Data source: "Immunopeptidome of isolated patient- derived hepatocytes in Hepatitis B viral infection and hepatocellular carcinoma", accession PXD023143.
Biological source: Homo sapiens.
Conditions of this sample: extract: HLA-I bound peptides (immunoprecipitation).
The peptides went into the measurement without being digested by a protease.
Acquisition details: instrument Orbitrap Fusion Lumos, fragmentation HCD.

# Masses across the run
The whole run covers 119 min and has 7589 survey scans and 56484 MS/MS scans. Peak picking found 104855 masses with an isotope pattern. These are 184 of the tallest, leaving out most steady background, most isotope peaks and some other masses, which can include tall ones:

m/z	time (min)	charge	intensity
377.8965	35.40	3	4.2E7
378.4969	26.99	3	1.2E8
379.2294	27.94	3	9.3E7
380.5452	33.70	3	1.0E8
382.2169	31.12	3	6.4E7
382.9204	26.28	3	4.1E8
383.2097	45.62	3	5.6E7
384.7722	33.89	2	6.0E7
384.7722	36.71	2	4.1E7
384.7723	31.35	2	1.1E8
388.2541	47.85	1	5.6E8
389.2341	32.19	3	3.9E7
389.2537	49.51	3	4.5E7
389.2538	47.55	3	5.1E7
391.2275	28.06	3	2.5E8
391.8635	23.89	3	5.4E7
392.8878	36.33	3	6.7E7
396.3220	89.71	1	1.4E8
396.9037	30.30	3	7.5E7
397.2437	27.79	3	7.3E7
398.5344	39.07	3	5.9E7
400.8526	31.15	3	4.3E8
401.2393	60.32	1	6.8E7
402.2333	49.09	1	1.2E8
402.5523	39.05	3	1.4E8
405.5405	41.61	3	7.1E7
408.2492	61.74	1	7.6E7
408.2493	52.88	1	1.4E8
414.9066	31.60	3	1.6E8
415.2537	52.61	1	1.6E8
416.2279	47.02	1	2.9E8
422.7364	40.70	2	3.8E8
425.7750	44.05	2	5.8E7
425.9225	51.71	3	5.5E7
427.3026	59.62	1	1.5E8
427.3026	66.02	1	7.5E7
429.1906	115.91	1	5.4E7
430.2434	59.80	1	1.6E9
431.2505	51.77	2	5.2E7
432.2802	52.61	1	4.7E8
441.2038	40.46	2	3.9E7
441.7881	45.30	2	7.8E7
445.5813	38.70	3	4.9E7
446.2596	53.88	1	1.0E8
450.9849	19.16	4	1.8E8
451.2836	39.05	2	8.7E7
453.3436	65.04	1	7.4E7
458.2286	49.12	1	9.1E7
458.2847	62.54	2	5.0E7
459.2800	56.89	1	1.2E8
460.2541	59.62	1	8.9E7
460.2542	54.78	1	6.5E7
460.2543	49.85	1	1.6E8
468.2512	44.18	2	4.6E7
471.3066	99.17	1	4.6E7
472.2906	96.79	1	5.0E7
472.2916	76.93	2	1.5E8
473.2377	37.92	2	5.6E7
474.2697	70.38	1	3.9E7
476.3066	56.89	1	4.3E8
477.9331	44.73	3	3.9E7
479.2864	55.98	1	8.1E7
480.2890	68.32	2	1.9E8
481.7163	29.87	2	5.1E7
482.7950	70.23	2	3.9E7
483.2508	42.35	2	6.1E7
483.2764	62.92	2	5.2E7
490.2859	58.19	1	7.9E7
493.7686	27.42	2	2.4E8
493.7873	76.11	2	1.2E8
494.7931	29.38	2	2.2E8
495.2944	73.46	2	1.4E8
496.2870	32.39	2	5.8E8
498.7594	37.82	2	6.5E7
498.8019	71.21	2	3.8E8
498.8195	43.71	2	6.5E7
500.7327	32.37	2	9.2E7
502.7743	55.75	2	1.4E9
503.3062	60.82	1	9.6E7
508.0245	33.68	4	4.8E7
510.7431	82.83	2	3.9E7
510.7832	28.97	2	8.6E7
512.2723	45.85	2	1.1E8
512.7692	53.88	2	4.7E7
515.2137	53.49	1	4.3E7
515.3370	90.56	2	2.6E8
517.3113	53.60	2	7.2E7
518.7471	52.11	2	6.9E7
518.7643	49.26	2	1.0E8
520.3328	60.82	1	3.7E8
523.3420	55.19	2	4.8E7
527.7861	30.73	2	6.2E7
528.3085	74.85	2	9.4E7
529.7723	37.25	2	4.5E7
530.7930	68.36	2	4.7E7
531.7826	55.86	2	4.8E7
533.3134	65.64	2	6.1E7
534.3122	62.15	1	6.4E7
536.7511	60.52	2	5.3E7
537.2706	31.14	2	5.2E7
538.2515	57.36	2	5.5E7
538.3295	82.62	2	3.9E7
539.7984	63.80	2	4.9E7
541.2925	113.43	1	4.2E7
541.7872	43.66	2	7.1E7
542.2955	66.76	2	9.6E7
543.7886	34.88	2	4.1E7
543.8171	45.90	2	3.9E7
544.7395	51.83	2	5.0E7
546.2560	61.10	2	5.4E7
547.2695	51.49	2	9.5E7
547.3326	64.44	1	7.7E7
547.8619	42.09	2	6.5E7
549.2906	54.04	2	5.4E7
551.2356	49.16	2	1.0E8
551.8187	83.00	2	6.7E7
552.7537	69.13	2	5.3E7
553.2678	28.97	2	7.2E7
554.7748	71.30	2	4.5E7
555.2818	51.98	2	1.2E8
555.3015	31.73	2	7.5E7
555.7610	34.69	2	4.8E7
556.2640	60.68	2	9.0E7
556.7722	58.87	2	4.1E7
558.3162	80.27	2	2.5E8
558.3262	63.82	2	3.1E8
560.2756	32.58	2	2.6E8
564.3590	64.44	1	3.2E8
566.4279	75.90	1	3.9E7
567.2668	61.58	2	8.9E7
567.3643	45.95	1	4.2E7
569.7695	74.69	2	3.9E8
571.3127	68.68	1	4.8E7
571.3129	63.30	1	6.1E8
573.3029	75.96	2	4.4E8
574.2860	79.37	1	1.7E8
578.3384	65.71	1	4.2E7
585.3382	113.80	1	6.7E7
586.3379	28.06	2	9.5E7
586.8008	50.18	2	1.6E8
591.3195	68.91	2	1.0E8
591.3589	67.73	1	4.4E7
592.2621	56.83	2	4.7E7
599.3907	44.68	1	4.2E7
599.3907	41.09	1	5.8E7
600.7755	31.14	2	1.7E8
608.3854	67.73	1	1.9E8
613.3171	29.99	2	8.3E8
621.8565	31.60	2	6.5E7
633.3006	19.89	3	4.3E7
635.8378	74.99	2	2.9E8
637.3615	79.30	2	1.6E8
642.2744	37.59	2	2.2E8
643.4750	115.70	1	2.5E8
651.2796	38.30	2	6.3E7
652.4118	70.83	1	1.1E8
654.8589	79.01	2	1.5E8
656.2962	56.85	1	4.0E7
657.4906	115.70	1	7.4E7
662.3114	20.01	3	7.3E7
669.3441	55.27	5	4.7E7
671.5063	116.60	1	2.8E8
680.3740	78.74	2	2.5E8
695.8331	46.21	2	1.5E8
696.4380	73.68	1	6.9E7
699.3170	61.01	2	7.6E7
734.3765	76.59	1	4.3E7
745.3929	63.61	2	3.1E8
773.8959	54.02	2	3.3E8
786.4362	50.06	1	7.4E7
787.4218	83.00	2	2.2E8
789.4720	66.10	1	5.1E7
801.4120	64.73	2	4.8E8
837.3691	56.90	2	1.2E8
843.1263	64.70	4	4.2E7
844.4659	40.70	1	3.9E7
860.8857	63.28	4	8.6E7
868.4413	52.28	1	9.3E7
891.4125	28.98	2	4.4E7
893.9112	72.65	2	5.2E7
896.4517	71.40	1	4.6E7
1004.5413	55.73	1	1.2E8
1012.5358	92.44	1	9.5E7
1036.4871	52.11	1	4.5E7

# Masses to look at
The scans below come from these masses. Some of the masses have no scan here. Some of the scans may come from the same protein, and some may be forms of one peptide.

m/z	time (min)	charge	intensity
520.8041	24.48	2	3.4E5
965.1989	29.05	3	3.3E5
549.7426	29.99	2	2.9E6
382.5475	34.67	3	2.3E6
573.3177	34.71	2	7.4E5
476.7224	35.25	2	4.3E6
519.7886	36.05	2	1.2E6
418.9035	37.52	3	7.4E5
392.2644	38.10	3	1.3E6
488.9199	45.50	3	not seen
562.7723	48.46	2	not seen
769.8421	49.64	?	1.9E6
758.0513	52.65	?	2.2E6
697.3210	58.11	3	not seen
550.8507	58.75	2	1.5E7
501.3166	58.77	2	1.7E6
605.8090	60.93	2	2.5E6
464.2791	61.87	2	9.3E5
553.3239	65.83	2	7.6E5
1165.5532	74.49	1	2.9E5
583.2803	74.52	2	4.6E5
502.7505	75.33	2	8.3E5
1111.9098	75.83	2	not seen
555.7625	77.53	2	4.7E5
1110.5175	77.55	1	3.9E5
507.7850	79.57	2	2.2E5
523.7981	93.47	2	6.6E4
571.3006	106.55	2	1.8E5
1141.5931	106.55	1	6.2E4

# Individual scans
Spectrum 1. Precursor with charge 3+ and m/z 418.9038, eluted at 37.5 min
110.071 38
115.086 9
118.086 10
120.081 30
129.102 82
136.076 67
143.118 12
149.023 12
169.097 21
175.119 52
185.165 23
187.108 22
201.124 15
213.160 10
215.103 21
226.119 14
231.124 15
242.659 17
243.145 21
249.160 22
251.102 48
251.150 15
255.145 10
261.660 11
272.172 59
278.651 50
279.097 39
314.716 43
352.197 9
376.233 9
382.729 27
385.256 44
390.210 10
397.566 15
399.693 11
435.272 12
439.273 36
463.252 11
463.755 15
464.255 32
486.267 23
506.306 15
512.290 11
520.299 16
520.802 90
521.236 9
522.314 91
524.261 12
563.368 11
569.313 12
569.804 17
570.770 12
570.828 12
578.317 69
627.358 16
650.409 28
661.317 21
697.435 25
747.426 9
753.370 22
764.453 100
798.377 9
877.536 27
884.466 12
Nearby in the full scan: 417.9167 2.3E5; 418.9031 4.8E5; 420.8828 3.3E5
Assigned peaks: 175.119 y_1 +R, 272.172 y_2 +P, 385.256 y_3 +L, 522.314 y_4 +H, 261.660 y_4^2, 650.409 y_5 +K, 764.453 y_6 +N, 382.729 y_6^2, 877.536 y_7 +I, 439.273 y_7^2, 520.802 y_8^2 +Y, 578.317 y_9^2 +D, 215.103 b_2 +VD, 255.145 y_2-NH3, 747.426 y_6-NH3, 512.290 y_8-NH3^2, 569.313 y_9-H2O^2, 569.804 y_9-NH3^2, 187.108 a_2, 243.145 NK internal, 251.102 DY-CO internal, 251.150 HL internal, 279.097 DY internal, 110.071 immonium H, 136.076 immonium Y
Peptide: VDYINKHLPR
Estimated probability: 99%

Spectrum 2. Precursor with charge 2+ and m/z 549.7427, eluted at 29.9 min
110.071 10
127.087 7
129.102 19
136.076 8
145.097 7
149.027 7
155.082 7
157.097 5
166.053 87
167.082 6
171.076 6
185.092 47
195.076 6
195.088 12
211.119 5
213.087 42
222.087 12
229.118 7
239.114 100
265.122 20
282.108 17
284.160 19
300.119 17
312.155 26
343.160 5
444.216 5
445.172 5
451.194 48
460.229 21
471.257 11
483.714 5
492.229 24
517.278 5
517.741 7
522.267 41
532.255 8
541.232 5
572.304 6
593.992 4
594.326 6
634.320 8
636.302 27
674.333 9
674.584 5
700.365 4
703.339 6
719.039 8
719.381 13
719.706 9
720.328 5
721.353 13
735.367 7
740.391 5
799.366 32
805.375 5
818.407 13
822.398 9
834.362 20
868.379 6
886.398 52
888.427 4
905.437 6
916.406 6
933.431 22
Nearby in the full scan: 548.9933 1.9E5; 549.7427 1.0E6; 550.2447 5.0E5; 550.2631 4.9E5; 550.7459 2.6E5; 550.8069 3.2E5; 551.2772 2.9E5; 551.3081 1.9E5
Assigned peaks: 166.053 y_1 +M[Oxidation], 265.122 y_2 +V, 636.302 y_5 +KEN, 799.366 y_6 +Y, 886.398 y_7 +S, 492.229 y_8^2 +P, 213.087 b_2 +DP, 300.119 b_3 +S, 834.362 b_7, 933.431 b_8 +V, 572.304 y_5-CH4SO, 735.367 y_6-CH4SO, 822.398 y_7-CH4SO, 868.379 y_7-H2O, 460.229 y_8-CH4SO^2, 483.714 y_8-NH3^2, 195.076 b_2-H2O, 282.108 b_3-H2O, 445.172 b_4-H2O, 916.406 b_8-NH3, 185.092 a_2, 905.437 a_8, 517.741 precursor-CH4SO^2, 541.232 precursor-NH3^2, 343.160 ENV internal, 471.257 KENV internal, 136.076 immonium Y
Peptide: DPSYKENVM[Oxidation]
Estimated probability: 99%

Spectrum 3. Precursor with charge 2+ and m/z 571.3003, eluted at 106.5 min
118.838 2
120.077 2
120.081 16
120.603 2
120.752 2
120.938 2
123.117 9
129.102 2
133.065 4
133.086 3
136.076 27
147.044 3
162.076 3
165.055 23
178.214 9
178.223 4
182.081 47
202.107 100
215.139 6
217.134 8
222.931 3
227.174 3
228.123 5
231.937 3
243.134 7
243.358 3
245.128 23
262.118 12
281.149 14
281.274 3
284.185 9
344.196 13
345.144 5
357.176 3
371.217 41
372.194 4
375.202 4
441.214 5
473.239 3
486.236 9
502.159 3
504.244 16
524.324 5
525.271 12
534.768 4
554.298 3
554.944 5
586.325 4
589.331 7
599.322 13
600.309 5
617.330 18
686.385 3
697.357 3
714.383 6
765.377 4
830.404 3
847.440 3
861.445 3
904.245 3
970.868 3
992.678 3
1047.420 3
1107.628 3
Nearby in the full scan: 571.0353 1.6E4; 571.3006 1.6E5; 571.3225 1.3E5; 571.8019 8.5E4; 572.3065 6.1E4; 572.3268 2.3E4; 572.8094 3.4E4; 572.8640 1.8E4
Assigned peaks: 182.081 y_1 +Y, 281.149 y_2 +V, 525.271 y_4 +PF, 243.134 b_2 +EL, 504.244 b_4 +FN, 617.330 b_5 +I, 714.383 b_6 +P, 861.445 b_7 +F, 372.194 b_3-H2O, 486.236 b_4-H2O, 599.322 b_5-H2O, 697.357 b_6-NH3, 215.139 a_2, 589.331 a_5, 686.385 a_6, 344.196 PFV internal, 375.202 LFN internal, 120.081 immonium F, 136.076 immonium Y
Peptide: ELFNIPFVY
Estimated probability: 99%

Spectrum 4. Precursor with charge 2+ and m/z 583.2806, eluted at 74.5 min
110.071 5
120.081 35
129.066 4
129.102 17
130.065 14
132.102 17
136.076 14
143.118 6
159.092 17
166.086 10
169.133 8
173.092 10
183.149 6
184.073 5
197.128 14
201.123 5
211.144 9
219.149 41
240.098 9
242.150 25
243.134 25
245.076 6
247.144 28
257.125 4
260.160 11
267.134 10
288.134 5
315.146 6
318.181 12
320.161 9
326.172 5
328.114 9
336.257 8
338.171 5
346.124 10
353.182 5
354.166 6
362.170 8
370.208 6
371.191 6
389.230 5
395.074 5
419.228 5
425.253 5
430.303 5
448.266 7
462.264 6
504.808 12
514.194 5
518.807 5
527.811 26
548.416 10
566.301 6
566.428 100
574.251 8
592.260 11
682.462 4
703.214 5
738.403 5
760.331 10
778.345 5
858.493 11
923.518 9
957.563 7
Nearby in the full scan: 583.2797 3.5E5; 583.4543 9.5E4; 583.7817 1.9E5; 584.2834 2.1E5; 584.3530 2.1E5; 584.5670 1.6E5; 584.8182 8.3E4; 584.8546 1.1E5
Assigned peaks: 132.102 y_1 +L, 260.160 y_2 +Q, 247.144 b_2 +FV, 362.170 b_3 +D, 592.260 b_5 +ET, 778.345 b_6 +W, 242.150 y_2-H2O, 243.134 y_2-NH3, 370.208 y_3-H2O, 371.191 y_3-NH3, 574.251 b_5-H2O, 760.331 b_6-H2O, 219.149 a_2, 328.114 DET-H2O internal, 346.124 DET internal, 120.081 immonium F, 159.092 immonium W
Peptide: FVDETWQQL
Estimated probability: 99%

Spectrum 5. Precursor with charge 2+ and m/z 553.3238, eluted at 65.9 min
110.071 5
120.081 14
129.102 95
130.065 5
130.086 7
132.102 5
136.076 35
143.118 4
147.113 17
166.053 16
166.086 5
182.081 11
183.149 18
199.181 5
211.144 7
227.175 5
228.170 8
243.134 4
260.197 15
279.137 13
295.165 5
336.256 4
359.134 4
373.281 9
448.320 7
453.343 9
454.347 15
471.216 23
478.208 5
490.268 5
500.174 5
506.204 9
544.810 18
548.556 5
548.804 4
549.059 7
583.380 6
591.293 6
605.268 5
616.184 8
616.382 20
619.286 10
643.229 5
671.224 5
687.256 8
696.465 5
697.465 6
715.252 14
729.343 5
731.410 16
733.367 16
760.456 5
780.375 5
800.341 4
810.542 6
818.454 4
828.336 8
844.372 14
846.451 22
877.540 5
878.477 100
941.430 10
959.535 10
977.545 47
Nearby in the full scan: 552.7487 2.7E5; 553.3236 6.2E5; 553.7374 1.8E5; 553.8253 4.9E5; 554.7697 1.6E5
Assigned peaks: 147.113 y_1 +K, 260.197 y_2 +L, 373.281 y_3 +I, 616.382 y_5 +GW, 731.410 y_6 +D, 878.477 y_7 +F, 977.545 y_8 +V, 228.170 b_2 +KV, 490.268 b_4 +FD, 733.367 b_6 +GW, 846.451 b_7 +I, 959.535 b_8 +L, 129.102 y_1-H2O, 130.086 y_1-NH3, 211.144 b_2-NH3, 818.454 a_7, 544.810 precursor-NH3^2, 199.181 IL-CO internal, 227.175 IL internal, 359.134 DGW internal, 506.204 FDGW internal, 120.081 immonium F
Peptide: KVFDGWILK
Estimated probability: 99%

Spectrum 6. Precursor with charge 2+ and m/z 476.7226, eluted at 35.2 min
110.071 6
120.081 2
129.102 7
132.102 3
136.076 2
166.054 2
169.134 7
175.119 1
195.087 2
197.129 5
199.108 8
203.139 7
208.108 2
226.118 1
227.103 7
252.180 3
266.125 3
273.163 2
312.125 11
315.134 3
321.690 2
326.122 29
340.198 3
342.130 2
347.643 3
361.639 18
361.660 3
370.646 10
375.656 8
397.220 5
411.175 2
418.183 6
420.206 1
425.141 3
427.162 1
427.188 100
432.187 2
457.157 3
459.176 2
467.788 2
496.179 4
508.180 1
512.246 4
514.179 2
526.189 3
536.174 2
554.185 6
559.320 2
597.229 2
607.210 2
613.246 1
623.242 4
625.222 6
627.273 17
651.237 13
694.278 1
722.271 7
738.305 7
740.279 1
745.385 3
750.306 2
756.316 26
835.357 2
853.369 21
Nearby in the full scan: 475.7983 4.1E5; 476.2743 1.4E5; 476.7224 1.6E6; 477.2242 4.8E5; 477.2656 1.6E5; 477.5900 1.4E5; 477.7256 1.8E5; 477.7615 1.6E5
Assigned peaks: 132.102 y_1 +L, 203.139 y_2 +A, 340.198 y_3 +H, 397.220 y_4 +G, 512.246 y_5 +D, 627.273 y_6 +D, 756.316 y_7 +E, 853.369 y_8 +P, 427.188 y_8^2, 197.129 b_2 +VP, 613.246 b_6, 750.306 b_7 +H, 375.656 b_7^2, 411.175 b_8^2 +A, 738.305 y_7-H2O, 835.357 y_8-H2O, 418.183 y_8-H2O^2, 169.134 a_2, 195.087 GH internal, 199.108 PE-CO internal, 227.103 PE internal, 266.125 GHA internal, 342.130 PED internal, 425.141 DDGH internal, 457.157 PEDD internal, 514.179 PEDDG internal, 651.237 PEDDGH internal, 110.071 immonium H
Peptide: VPEDDGHAL
Estimated probability: 99%

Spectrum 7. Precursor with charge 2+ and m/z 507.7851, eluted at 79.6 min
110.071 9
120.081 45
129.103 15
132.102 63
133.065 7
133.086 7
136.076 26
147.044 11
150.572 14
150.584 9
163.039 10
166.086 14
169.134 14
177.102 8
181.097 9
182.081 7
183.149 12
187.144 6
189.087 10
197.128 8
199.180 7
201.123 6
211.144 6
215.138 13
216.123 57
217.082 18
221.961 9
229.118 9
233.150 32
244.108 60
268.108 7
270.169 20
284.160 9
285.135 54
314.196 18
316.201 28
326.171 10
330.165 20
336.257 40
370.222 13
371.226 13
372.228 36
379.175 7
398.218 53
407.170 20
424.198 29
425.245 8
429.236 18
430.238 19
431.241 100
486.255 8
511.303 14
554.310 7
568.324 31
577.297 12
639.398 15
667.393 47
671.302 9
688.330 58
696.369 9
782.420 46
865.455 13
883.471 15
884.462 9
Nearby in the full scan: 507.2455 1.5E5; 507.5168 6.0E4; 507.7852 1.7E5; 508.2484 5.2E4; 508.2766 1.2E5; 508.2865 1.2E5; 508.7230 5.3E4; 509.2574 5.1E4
Assigned peaks: 132.102 y_1 +L, 233.150 y_2 +T, 285.135 b_2 +FH, 398.218 b_3 +L, 511.303 b_4 +L, 568.324 b_5 +G, 667.393 b_6 +V, 782.420 b_7 +D, 883.471 b_8 +T, 215.138 y_2-H2O, 330.165 y_3-H2O, 429.236 y_4-H2O, 486.255 y_5-H2O, 425.245 y_8-H2O^2, 865.455 b_8-H2O, 370.222 a_3, 639.398 a_6, 110.071 immonium H, 120.081 immonium F
Peptide: FHLLGVDTL
Estimated probability: 99%

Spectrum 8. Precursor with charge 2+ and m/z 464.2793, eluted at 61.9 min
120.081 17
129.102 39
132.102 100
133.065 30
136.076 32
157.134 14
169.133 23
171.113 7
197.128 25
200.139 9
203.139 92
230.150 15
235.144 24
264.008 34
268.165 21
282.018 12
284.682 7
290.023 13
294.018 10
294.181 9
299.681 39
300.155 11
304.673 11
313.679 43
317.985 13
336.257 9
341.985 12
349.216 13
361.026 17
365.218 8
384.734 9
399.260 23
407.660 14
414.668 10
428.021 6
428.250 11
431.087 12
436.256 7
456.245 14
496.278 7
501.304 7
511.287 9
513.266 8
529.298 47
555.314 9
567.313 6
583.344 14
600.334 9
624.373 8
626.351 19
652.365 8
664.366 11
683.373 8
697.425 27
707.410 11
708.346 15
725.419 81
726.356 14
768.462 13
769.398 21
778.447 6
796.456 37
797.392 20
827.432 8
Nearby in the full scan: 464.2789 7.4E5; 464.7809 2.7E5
Assigned peaks: 132.102 y_1 +L, 203.139 y_2 +A, 399.260 y_4 +PV, 230.150 b_2 +TK, 529.298 b_5 +EGL, 626.351 b_6 +P, 313.679 b_6^2, 725.419 b_7 +V, 796.456 b_8 +A, 511.287 b_5-H2O, 304.673 b_6-H2O^2, 707.410 b_7-H2O, 778.447 b_8-H2O, 501.304 a_5, 697.425 a_7, 768.462 a_8, 169.133 PV-CO internal, 171.113 GL internal, 197.128 PV internal, 268.165 GLP internal, 300.155 EGL internal, 428.250 KEGL internal
Peptide: TKEGLPVAL
Estimated probability: 99%
Another precursor seems to contribute: VYDIAAKF, 2+, precursor 463.75. Ions: 294.181 y_2, 365.218 y_3, 436.256 y_4, 664.366 y_6, 827.432 y_7

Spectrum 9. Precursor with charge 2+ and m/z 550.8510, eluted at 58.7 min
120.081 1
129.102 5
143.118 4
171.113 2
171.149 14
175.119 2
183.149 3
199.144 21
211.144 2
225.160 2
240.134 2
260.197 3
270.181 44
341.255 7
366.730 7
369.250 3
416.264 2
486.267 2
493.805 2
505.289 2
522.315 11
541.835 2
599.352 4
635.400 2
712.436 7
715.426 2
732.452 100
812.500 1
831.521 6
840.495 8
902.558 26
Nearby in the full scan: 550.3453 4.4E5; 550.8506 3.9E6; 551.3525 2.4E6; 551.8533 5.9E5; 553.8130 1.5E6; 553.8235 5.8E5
Assigned peaks: 175.119 y_1 +R, 522.315 y_4 +PLH, 635.400 y_5 +L, 732.452 y_6 +P, 366.730 y_6^2, 831.521 y_7 +V, 416.264 y_7^2, 902.558 y_8 +A, 199.144 b_2 +VV, 270.181 b_3 +A, 369.250 b_4 +V, 505.289 y_4-NH3, 715.426 y_6-NH3, 171.149 a_2, 341.255 a_4, 143.118 VA-CO internal, 171.113 VA internal, 183.149 PL-CO internal, 211.144 PL internal
Peptide: VVAVPLPLHR
Estimated probability: 99%

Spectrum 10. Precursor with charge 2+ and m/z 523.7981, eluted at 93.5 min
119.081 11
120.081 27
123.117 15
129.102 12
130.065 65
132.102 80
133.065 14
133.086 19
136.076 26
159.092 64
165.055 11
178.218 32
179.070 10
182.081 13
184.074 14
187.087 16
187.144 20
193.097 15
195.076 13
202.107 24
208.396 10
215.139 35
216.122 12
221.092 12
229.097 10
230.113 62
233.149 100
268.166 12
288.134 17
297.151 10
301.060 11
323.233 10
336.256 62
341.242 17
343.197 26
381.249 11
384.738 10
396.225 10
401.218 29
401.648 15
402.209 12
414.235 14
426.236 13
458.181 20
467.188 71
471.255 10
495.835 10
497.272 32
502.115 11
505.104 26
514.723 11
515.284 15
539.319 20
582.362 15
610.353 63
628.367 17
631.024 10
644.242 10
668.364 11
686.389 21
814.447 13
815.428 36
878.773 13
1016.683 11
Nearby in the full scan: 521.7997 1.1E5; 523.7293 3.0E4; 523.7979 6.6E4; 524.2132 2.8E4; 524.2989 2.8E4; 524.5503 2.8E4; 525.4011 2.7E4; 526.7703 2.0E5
Assigned peaks: 132.102 y_1 +L, 233.149 y_2 +T, 230.113 b_2 +TQ, 343.197 b_3 +L, 414.235 b_4 +A, 515.284 b_5 +T, 628.367 b_6 +I, 814.447 b_7 +W, 215.139 y_2-H2O, 401.218 y_3-H2O, 686.389 y_6-H2O, 396.225 b_4-H2O, 497.272 b_5-H2O, 610.353 b_6-H2O, 159.092 immonium W
Peptide: TQLATIWTL
Estimated probability: 99%

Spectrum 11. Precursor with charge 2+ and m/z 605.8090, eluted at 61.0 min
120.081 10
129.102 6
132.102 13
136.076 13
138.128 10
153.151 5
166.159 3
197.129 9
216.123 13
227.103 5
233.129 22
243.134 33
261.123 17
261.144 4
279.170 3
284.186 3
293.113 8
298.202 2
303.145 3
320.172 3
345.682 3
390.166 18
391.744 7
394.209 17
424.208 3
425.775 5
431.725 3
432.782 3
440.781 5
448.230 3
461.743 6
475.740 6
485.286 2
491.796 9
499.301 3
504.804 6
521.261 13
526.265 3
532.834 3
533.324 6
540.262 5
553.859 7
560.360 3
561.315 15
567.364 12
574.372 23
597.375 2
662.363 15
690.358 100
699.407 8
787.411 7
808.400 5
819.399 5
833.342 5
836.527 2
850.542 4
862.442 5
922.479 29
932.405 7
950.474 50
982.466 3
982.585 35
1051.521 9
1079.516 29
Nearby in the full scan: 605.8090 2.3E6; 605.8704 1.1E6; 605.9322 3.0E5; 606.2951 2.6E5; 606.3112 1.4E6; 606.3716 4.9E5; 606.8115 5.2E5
Assigned peaks: 132.102 y_1 +L, 261.144 y_2 +E, 424.208 y_3 +Y, 521.261 y_4 +P, 320.172 b_2 +YR, 448.230 b_3 +Q, 561.315 b_4 +L, 690.358 b_5 +E, 345.682 b_5^2, 787.411 b_6 +P, 394.209 b_6^2, 950.474 b_7 +Y, 475.740 b_7^2, 1079.516 b_8 +E, 540.262 b_8^2, 243.134 y_2-H2O, 303.145 b_2-NH3, 533.324 a_4, 662.363 a_5, 922.479 a_7, 1051.521 a_8, 227.103 EP internal, 233.129 PY-CO internal, 261.123 PY internal, 293.113 YE internal, 390.166 EPY internal, 136.076 immonium Y
Peptide: YRQLEPYEL
Estimated probability: 99%

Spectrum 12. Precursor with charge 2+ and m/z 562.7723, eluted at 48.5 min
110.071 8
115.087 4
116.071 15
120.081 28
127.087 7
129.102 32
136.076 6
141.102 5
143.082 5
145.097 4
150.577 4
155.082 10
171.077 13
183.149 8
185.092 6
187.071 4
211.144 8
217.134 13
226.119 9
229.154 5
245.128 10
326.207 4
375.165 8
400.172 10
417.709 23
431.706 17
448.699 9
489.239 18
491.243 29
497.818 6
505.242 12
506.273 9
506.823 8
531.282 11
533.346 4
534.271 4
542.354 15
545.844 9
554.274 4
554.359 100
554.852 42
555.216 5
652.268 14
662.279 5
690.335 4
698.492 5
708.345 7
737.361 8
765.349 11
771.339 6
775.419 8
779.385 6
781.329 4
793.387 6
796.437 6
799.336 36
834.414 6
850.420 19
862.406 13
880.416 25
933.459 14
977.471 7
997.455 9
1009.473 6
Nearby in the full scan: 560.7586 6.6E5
Assigned peaks: 116.071 y_1 +P, 229.154 y_2 +L, 326.207 y_3 +P, 793.387 y_7, 880.416 y_8 +S, 977.471 y_9 +P, 489.239 y_9^2, 245.128 b_2 +FP, 662.279 b_6, 799.336 b_7 +H, 400.172 b_7^2, 448.699 b_8^2 +P, 1009.473 b_9 +L, 505.242 b_9^2, 211.144 y_2-H2O, 862.406 y_8-H2O, 431.706 y_8-H2O^2, 781.329 b_7-H2O, 217.134 a_2, 771.339 a_7, 652.268 PSSQDH internal, 110.071 immonium H, 120.081 immonium F
Peptide: FPSSQDHPLP
Estimated probability: 99%

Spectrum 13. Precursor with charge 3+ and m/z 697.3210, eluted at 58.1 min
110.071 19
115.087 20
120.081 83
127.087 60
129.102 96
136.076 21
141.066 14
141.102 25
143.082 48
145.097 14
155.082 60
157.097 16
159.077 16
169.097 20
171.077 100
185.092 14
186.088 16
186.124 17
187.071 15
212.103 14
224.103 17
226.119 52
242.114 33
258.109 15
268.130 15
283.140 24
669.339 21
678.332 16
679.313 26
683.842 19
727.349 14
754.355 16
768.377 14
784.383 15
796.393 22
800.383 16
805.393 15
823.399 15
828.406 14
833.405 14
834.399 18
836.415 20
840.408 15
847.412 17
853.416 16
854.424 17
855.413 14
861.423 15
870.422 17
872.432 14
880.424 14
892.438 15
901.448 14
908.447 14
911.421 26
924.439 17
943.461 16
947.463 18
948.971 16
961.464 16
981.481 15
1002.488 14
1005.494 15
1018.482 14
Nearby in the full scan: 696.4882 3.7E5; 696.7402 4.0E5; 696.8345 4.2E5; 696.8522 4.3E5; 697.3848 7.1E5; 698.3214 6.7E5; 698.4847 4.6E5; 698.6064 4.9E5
Assigned peaks: -
Peptide: no peptide assigned

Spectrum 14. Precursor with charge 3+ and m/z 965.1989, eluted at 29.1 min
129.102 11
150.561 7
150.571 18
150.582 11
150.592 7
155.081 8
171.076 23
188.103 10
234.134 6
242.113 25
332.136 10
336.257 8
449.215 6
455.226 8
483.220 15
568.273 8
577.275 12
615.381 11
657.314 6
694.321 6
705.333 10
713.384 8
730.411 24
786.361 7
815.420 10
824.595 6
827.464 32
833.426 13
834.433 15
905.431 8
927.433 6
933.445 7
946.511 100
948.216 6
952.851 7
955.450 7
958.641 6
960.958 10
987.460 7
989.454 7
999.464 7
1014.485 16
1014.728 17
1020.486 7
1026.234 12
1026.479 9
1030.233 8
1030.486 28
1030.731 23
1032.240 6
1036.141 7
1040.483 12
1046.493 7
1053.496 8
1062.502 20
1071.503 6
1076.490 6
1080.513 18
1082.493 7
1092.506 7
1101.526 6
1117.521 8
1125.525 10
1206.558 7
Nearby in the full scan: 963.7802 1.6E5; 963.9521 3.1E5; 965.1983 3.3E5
Assigned peaks: -
Peptide: no reliable match

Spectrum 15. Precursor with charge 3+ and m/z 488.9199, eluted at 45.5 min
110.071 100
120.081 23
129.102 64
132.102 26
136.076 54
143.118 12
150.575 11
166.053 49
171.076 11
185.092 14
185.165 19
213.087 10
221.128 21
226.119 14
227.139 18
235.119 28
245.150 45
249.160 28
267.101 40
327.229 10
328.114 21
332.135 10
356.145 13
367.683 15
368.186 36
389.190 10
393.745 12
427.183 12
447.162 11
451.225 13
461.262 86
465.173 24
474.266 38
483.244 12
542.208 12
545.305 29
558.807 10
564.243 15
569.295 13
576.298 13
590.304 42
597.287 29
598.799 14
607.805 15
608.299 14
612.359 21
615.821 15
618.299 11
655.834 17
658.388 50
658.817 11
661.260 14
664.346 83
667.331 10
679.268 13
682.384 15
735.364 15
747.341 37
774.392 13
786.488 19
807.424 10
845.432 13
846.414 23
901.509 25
Assigned peaks: 132.102 y_1 +L, 545.305 y_4 +REQ, 658.388 y_5 +L, 786.488 y_6 +K, 393.745 y_6^2, 901.509 y_7 +D, 615.821 y_10^2 +DDV, 664.346 y_11^2 +P, 235.119 b_2 +HP, 465.173 b_4 +DD, 564.243 b_5 +V, 679.268 b_6 +D, 667.331 b_11^2, 655.834 y_11-NH3^2, 332.135 b_3-H2O, 447.162 b_4-H2O, 661.260 b_6-H2O, 658.817 b_11-NH3^2, 483.244 precursor-NH3^3, 328.114 PDD internal, 427.183 PDDV internal, 542.208 PDDVD internal, 110.071 immonium H
Peptide: HPDDVDKLREQL
Estimated probability: 99%

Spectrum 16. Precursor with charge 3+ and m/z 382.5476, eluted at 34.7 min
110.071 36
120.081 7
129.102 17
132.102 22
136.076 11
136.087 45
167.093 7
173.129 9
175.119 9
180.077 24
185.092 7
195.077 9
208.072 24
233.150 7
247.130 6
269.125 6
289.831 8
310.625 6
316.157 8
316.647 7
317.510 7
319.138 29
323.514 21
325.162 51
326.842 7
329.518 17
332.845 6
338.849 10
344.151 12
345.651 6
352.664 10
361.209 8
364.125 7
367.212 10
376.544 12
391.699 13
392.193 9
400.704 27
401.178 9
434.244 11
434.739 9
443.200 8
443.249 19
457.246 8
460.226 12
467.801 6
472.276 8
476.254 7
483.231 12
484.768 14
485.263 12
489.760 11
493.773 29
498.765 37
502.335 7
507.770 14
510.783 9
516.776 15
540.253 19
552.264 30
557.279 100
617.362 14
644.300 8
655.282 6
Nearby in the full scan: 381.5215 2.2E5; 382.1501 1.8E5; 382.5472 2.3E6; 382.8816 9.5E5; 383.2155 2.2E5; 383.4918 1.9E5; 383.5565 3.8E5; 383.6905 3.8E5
Assigned peaks: 132.102 y_1 +L, 233.150 y_2 +T, 502.335 y_4 +RL, 617.362 y_5 +D, 401.178 b_3 +ERD, 644.300 b_5 +KD, 400.704 b_6^2 +R, 457.246 b_7^2 +L, 507.770 b_8^2 +T, 269.125 b_2-NH3, 391.699 b_6-H2O^2, 392.193 b_6-NH3^2, 498.765 b_8-H2O^2, 376.544 precursor-H2O^3
Peptide: ERDKDRLTL
Estimated probability: 99%

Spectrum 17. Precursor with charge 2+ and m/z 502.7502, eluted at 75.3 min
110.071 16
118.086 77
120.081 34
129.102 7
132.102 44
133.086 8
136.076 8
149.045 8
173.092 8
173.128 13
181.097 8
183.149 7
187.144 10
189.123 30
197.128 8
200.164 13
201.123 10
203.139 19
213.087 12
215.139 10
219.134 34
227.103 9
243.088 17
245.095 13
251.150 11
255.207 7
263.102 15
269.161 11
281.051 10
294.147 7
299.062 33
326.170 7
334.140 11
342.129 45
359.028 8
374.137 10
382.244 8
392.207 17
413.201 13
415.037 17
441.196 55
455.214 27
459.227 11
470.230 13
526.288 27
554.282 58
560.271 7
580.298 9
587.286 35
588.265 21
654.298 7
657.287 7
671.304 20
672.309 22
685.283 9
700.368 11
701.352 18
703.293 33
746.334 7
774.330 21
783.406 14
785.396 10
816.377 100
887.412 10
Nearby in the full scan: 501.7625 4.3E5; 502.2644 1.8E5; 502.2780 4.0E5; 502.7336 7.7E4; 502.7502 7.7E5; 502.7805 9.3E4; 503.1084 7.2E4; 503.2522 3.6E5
Assigned peaks: 118.086 y_1 +V, 189.123 y_2 +A, 326.170 b_3 +IPD, 455.214 b_4 +E, 554.282 b_5 +V, 701.352 b_6 +F, 816.377 b_7 +D, 887.412 b_8 +A, 183.149 a_2, 526.288 a_5, 334.140 FDA internal, 342.129 PDE internal, 441.196 PDEV internal, 588.265 PDEVF internal, 703.293 PDEVFD internal, 120.081 immonium F
Peptide: IPDEVFDAV
Estimated probability: 99%

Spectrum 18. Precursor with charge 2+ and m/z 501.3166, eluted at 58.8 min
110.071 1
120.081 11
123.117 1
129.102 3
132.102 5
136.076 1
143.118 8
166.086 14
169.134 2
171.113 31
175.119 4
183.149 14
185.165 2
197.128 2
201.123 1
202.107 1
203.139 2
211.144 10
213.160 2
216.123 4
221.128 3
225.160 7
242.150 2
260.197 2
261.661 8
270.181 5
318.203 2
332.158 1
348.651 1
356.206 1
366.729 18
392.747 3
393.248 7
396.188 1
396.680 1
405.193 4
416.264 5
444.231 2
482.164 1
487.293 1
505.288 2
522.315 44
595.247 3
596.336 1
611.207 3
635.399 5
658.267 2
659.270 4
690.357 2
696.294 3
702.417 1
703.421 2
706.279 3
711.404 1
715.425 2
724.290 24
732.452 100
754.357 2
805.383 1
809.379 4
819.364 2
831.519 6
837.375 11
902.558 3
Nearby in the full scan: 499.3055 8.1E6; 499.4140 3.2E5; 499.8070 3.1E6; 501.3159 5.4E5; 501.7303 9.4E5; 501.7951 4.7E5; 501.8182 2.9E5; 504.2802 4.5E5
Compared with scan 9, the neutral mass is about 99.07 Da lighter. The peaks in common include that scan's y_1, y_4, y_5, y_6, y_6^2, y_7, y_7^2 and y_8. Moved by the same mass: that scan's b_3 to 171.113 (b_2 here), b_4 to 270.181 (b_3 here).
Assigned peaks: 175.119 y_1 +R, 522.315 y_4 +PLH, 261.661 y_4^2, 635.399 y_5 +L, 318.203 y_5^2, 732.452 y_6 +P, 366.729 y_6^2, 831.519 y_7 +V, 416.264 y_7^2, 902.558 y_8 +A, 171.113 b_2 +VA, 270.181 b_3 +V, 505.288 y_4-NH3, 715.425 y_6-NH3, 143.118 a_2, 169.134 VP-CO internal, 183.149 PL-CO internal, 197.128 VP internal, 211.144 PL internal, 110.071 immonium H
Peptide: VAVPLPLHR
Estimated probability: 99%

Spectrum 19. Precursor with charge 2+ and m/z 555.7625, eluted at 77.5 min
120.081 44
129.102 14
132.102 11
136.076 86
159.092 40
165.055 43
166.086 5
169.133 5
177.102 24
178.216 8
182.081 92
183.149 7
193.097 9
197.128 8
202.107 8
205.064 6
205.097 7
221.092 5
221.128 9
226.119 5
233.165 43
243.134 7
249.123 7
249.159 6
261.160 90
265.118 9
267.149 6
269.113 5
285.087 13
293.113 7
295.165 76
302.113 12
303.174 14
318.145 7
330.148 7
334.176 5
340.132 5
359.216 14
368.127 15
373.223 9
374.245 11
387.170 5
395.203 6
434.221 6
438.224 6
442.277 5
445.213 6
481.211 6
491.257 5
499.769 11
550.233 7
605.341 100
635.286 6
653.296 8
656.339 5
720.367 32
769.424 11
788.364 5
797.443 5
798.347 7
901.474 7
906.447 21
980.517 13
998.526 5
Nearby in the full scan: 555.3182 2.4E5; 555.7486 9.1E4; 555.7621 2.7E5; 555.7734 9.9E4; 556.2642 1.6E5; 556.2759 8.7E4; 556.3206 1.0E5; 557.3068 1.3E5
Assigned peaks: 182.081 y_1 +Y, 295.165 y_2 +L, 249.123 b_2 +FT, 653.296 b_6, 318.145 b_3-H2O, 635.286 b_6-H2O, 798.347 b_7-H2O, 221.128 a_2, 334.176 GYL internal, 368.127 M[Oxidation]GY internal, 481.211 IM[Oxidation]GY internal, 120.081 immonium F, 136.076 immonium Y
Peptide: FTSIM[Oxidation]GYLY
Estimated probability: 99%

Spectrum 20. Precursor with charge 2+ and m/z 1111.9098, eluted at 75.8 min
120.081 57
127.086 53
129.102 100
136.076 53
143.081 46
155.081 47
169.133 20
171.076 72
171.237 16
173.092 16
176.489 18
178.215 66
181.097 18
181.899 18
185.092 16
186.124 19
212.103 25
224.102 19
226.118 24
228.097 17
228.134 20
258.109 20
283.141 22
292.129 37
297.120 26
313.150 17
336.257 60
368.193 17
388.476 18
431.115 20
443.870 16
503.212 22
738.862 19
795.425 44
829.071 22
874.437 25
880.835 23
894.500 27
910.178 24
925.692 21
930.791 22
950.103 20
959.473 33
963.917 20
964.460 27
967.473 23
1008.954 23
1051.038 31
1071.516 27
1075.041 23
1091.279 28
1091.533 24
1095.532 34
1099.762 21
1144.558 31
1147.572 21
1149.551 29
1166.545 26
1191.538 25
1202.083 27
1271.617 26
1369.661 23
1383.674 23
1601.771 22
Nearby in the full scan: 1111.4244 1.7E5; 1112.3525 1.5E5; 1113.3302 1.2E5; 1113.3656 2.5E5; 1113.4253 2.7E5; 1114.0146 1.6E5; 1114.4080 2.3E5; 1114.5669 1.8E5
Assigned peaks: -
Peptide: unknown

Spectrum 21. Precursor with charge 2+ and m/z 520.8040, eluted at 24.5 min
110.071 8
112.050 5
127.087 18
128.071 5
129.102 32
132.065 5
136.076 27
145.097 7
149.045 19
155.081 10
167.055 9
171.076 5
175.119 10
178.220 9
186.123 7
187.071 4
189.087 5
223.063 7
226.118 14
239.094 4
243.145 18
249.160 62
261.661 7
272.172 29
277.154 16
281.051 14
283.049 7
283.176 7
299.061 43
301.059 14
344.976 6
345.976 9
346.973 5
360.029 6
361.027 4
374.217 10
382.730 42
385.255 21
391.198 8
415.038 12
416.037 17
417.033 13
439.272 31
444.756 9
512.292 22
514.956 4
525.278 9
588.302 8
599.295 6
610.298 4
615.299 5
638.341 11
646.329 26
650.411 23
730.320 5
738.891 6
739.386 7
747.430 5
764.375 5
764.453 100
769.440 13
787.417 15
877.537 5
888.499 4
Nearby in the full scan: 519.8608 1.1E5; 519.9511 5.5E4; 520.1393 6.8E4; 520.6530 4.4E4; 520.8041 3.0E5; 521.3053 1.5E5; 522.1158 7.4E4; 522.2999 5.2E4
Against scan 1, the neutral mass is about 214.10 Da lighter. Shared peaks include scan 1's y_2, y_3, y_4^2, y_5, y_6, y_6^2, y_7 and y_7^2.
Assigned peaks: 175.119 y_1 +R, 272.172 y_2 +P, 385.255 y_3 +L, 261.661 y_4^2 +H, 650.411 y_5 +K, 764.453 y_6 +N, 382.730 y_6^2, 877.537 y_7 +I, 439.272 y_7^2, 277.154 b_2 +YI, 391.198 b_3 +N, 769.440 b_6 +KHL, 747.430 y_6-NH3, 374.217 y_6-NH3^2, 638.341 b_5-H2O, 249.160 a_2, 512.292 precursor-NH3^2, 243.145 NK internal, 110.071 immonium H, 136.076 immonium Y
Peptide: YINKHLPR
Estimated probability: 99%

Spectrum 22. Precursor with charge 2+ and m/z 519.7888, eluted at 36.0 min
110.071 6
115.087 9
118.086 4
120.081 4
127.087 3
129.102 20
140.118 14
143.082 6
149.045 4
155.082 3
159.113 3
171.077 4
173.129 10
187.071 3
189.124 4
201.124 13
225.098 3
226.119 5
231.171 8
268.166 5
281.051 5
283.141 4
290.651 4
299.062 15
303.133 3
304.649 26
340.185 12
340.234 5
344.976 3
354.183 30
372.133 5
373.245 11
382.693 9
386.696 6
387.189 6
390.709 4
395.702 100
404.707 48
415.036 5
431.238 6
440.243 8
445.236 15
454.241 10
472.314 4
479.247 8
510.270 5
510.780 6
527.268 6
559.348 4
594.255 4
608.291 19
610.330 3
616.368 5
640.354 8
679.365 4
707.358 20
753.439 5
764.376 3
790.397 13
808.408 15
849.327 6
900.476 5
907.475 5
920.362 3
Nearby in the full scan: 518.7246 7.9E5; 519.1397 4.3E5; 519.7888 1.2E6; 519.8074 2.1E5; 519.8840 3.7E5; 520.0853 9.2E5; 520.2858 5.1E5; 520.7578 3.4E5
Assigned peaks: 231.171 y_2 +VL, 479.247 b_4, 608.291 b_5 +E, 304.649 b_5^2, 707.358 b_6 +V, 354.183 b_6^2, 808.408 b_7 +T, 404.707 b_7^2, 907.475 b_8 +V, 454.241 b_8^2, 790.397 b_7-H2O, 395.702 b_7-H2O^2, 445.236 b_8-H2O^2, 679.365 a_6, 510.780 precursor-H2O^2, 173.129 VT-CO internal, 201.124 VT internal, 110.071 immonium H
Peptide: QRGHEVTVL
Estimated probability: 85%
Other possibilities: something unlisted - 15%

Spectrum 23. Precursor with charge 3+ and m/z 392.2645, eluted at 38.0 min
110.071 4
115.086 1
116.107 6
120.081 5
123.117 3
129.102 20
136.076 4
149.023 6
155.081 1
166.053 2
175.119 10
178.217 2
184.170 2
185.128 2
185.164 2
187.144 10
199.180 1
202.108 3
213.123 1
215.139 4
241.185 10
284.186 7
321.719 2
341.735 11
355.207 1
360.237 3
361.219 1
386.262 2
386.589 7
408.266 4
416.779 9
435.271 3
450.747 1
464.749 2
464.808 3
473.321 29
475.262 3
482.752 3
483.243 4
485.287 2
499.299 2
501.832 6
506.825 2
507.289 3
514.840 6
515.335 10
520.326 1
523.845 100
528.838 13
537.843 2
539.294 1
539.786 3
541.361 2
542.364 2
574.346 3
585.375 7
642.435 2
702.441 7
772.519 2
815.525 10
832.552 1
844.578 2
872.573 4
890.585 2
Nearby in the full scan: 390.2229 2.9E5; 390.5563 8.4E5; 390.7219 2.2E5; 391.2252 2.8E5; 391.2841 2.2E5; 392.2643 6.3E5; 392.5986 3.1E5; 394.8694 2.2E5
Assigned peaks: 175.119 y_1 +R, 435.271 y_3 +LF, 360.237 y_5^2 +KR, 832.552 y_6 +L, 416.779 y_6^2, 473.321 y_7^2 +I, 523.845 y_8^2 +T, 574.346 y_4-NH3, 702.441 y_5-NH3, 815.525 y_6-NH3, 408.266 y_6-NH3^2, 464.808 y_7-NH3^2, 514.840 y_8-H2O^2, 515.335 y_8-NH3^2, 213.123 b_2-NH3, 386.262 precursor-H2O^3, 386.589 precursor-NH3^3, 187.144 TI-CO internal, 215.139 TI internal, 120.081 immonium F
Peptide: KTILKRLFR
Estimated probability: 99%

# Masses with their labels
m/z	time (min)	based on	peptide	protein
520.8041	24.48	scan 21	YINKHLPR	AHSG of Bos taurus, a contaminant
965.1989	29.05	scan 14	unknown	-
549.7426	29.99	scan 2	DPSYKENVM[Oxidation]	UGT2B7 (or a close relative)
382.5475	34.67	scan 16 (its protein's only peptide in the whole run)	ERDKDRLTL	ARHGEF12 (rests on one peptide)
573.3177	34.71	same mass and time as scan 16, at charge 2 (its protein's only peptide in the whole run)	ERDKDRLTL	ARHGEF12 (rests on one peptide)
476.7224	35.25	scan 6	VPEDDGHAL	AKAP12
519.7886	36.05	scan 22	QRGHEVTVL	UGT2B7 (or a close relative)
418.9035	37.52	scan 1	VDYINKHLPR	AHSG of Bos taurus, a contaminant
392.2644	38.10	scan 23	KTILKRLFR	MOB1A (or a close relative)
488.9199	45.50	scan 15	HPDDVDKLREQL	ARNT
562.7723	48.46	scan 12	FPSSQDHPLP	CRHBP
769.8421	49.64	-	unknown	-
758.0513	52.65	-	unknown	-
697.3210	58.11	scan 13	unknown	-
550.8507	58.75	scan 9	VVAVPLPLHR	AHSG of Bos taurus, a contaminant
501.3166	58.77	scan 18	VAVPLPLHR	AHSG of Bos taurus, a contaminant
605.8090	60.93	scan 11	YRQLEPYEL	CRHBP
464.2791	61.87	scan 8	TKEGLPVAL	RTRAF
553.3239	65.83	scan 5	KVFDGWILK	CRHBP
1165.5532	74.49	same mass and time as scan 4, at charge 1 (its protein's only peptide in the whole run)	FVDETWQQL	RIN2 (rests on one peptide)
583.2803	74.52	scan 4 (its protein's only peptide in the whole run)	FVDETWQQL	RIN2 (rests on one peptide)
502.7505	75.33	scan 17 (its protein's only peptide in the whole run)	IPDEVFDAV	LRRC40 (rests on one peptide)
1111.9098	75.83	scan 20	unknown	-
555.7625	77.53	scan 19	FTSIM[Oxidation]GYLY	ZNF512
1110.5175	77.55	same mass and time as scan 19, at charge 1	FTSIM[Oxidation]GYLY	ZNF512
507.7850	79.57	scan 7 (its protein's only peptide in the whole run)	FHLLGVDTL	PNP (rests on one peptide)
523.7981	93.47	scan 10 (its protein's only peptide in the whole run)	TQLATIWTL	ITSN2 (rests on one peptide)
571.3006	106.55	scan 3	ELFNIPFVY	UGT2B7 (or a close relative)
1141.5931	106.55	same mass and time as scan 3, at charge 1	ELFNIPFVY	UGT2B7 (or a close relative)

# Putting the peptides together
- Scans 1, 9, 18 and 21: 4 peptides of Alpha-2-HS-glycoprotein (AHSG, P12763, Bos taurus), a common contaminant. These scans cover residues 45-54 and 297-306 of its 359 residues.
- Scans 2, 3 and 22: 3 peptides of UDP-glucuronosyltransferase 2B7 (UGT2B7, P16662). These scans cover residues 48-56, 162-170 and 435-443 of its 529 residues. Each could also come from a close relative.
- Scans 5, 11 and 12: 3 peptides of Corticotropin-releasing factor-binding protein (CRHBP, P24387). These scans cover residues 111-119, 123-132 and 298-306 of its 322 residues.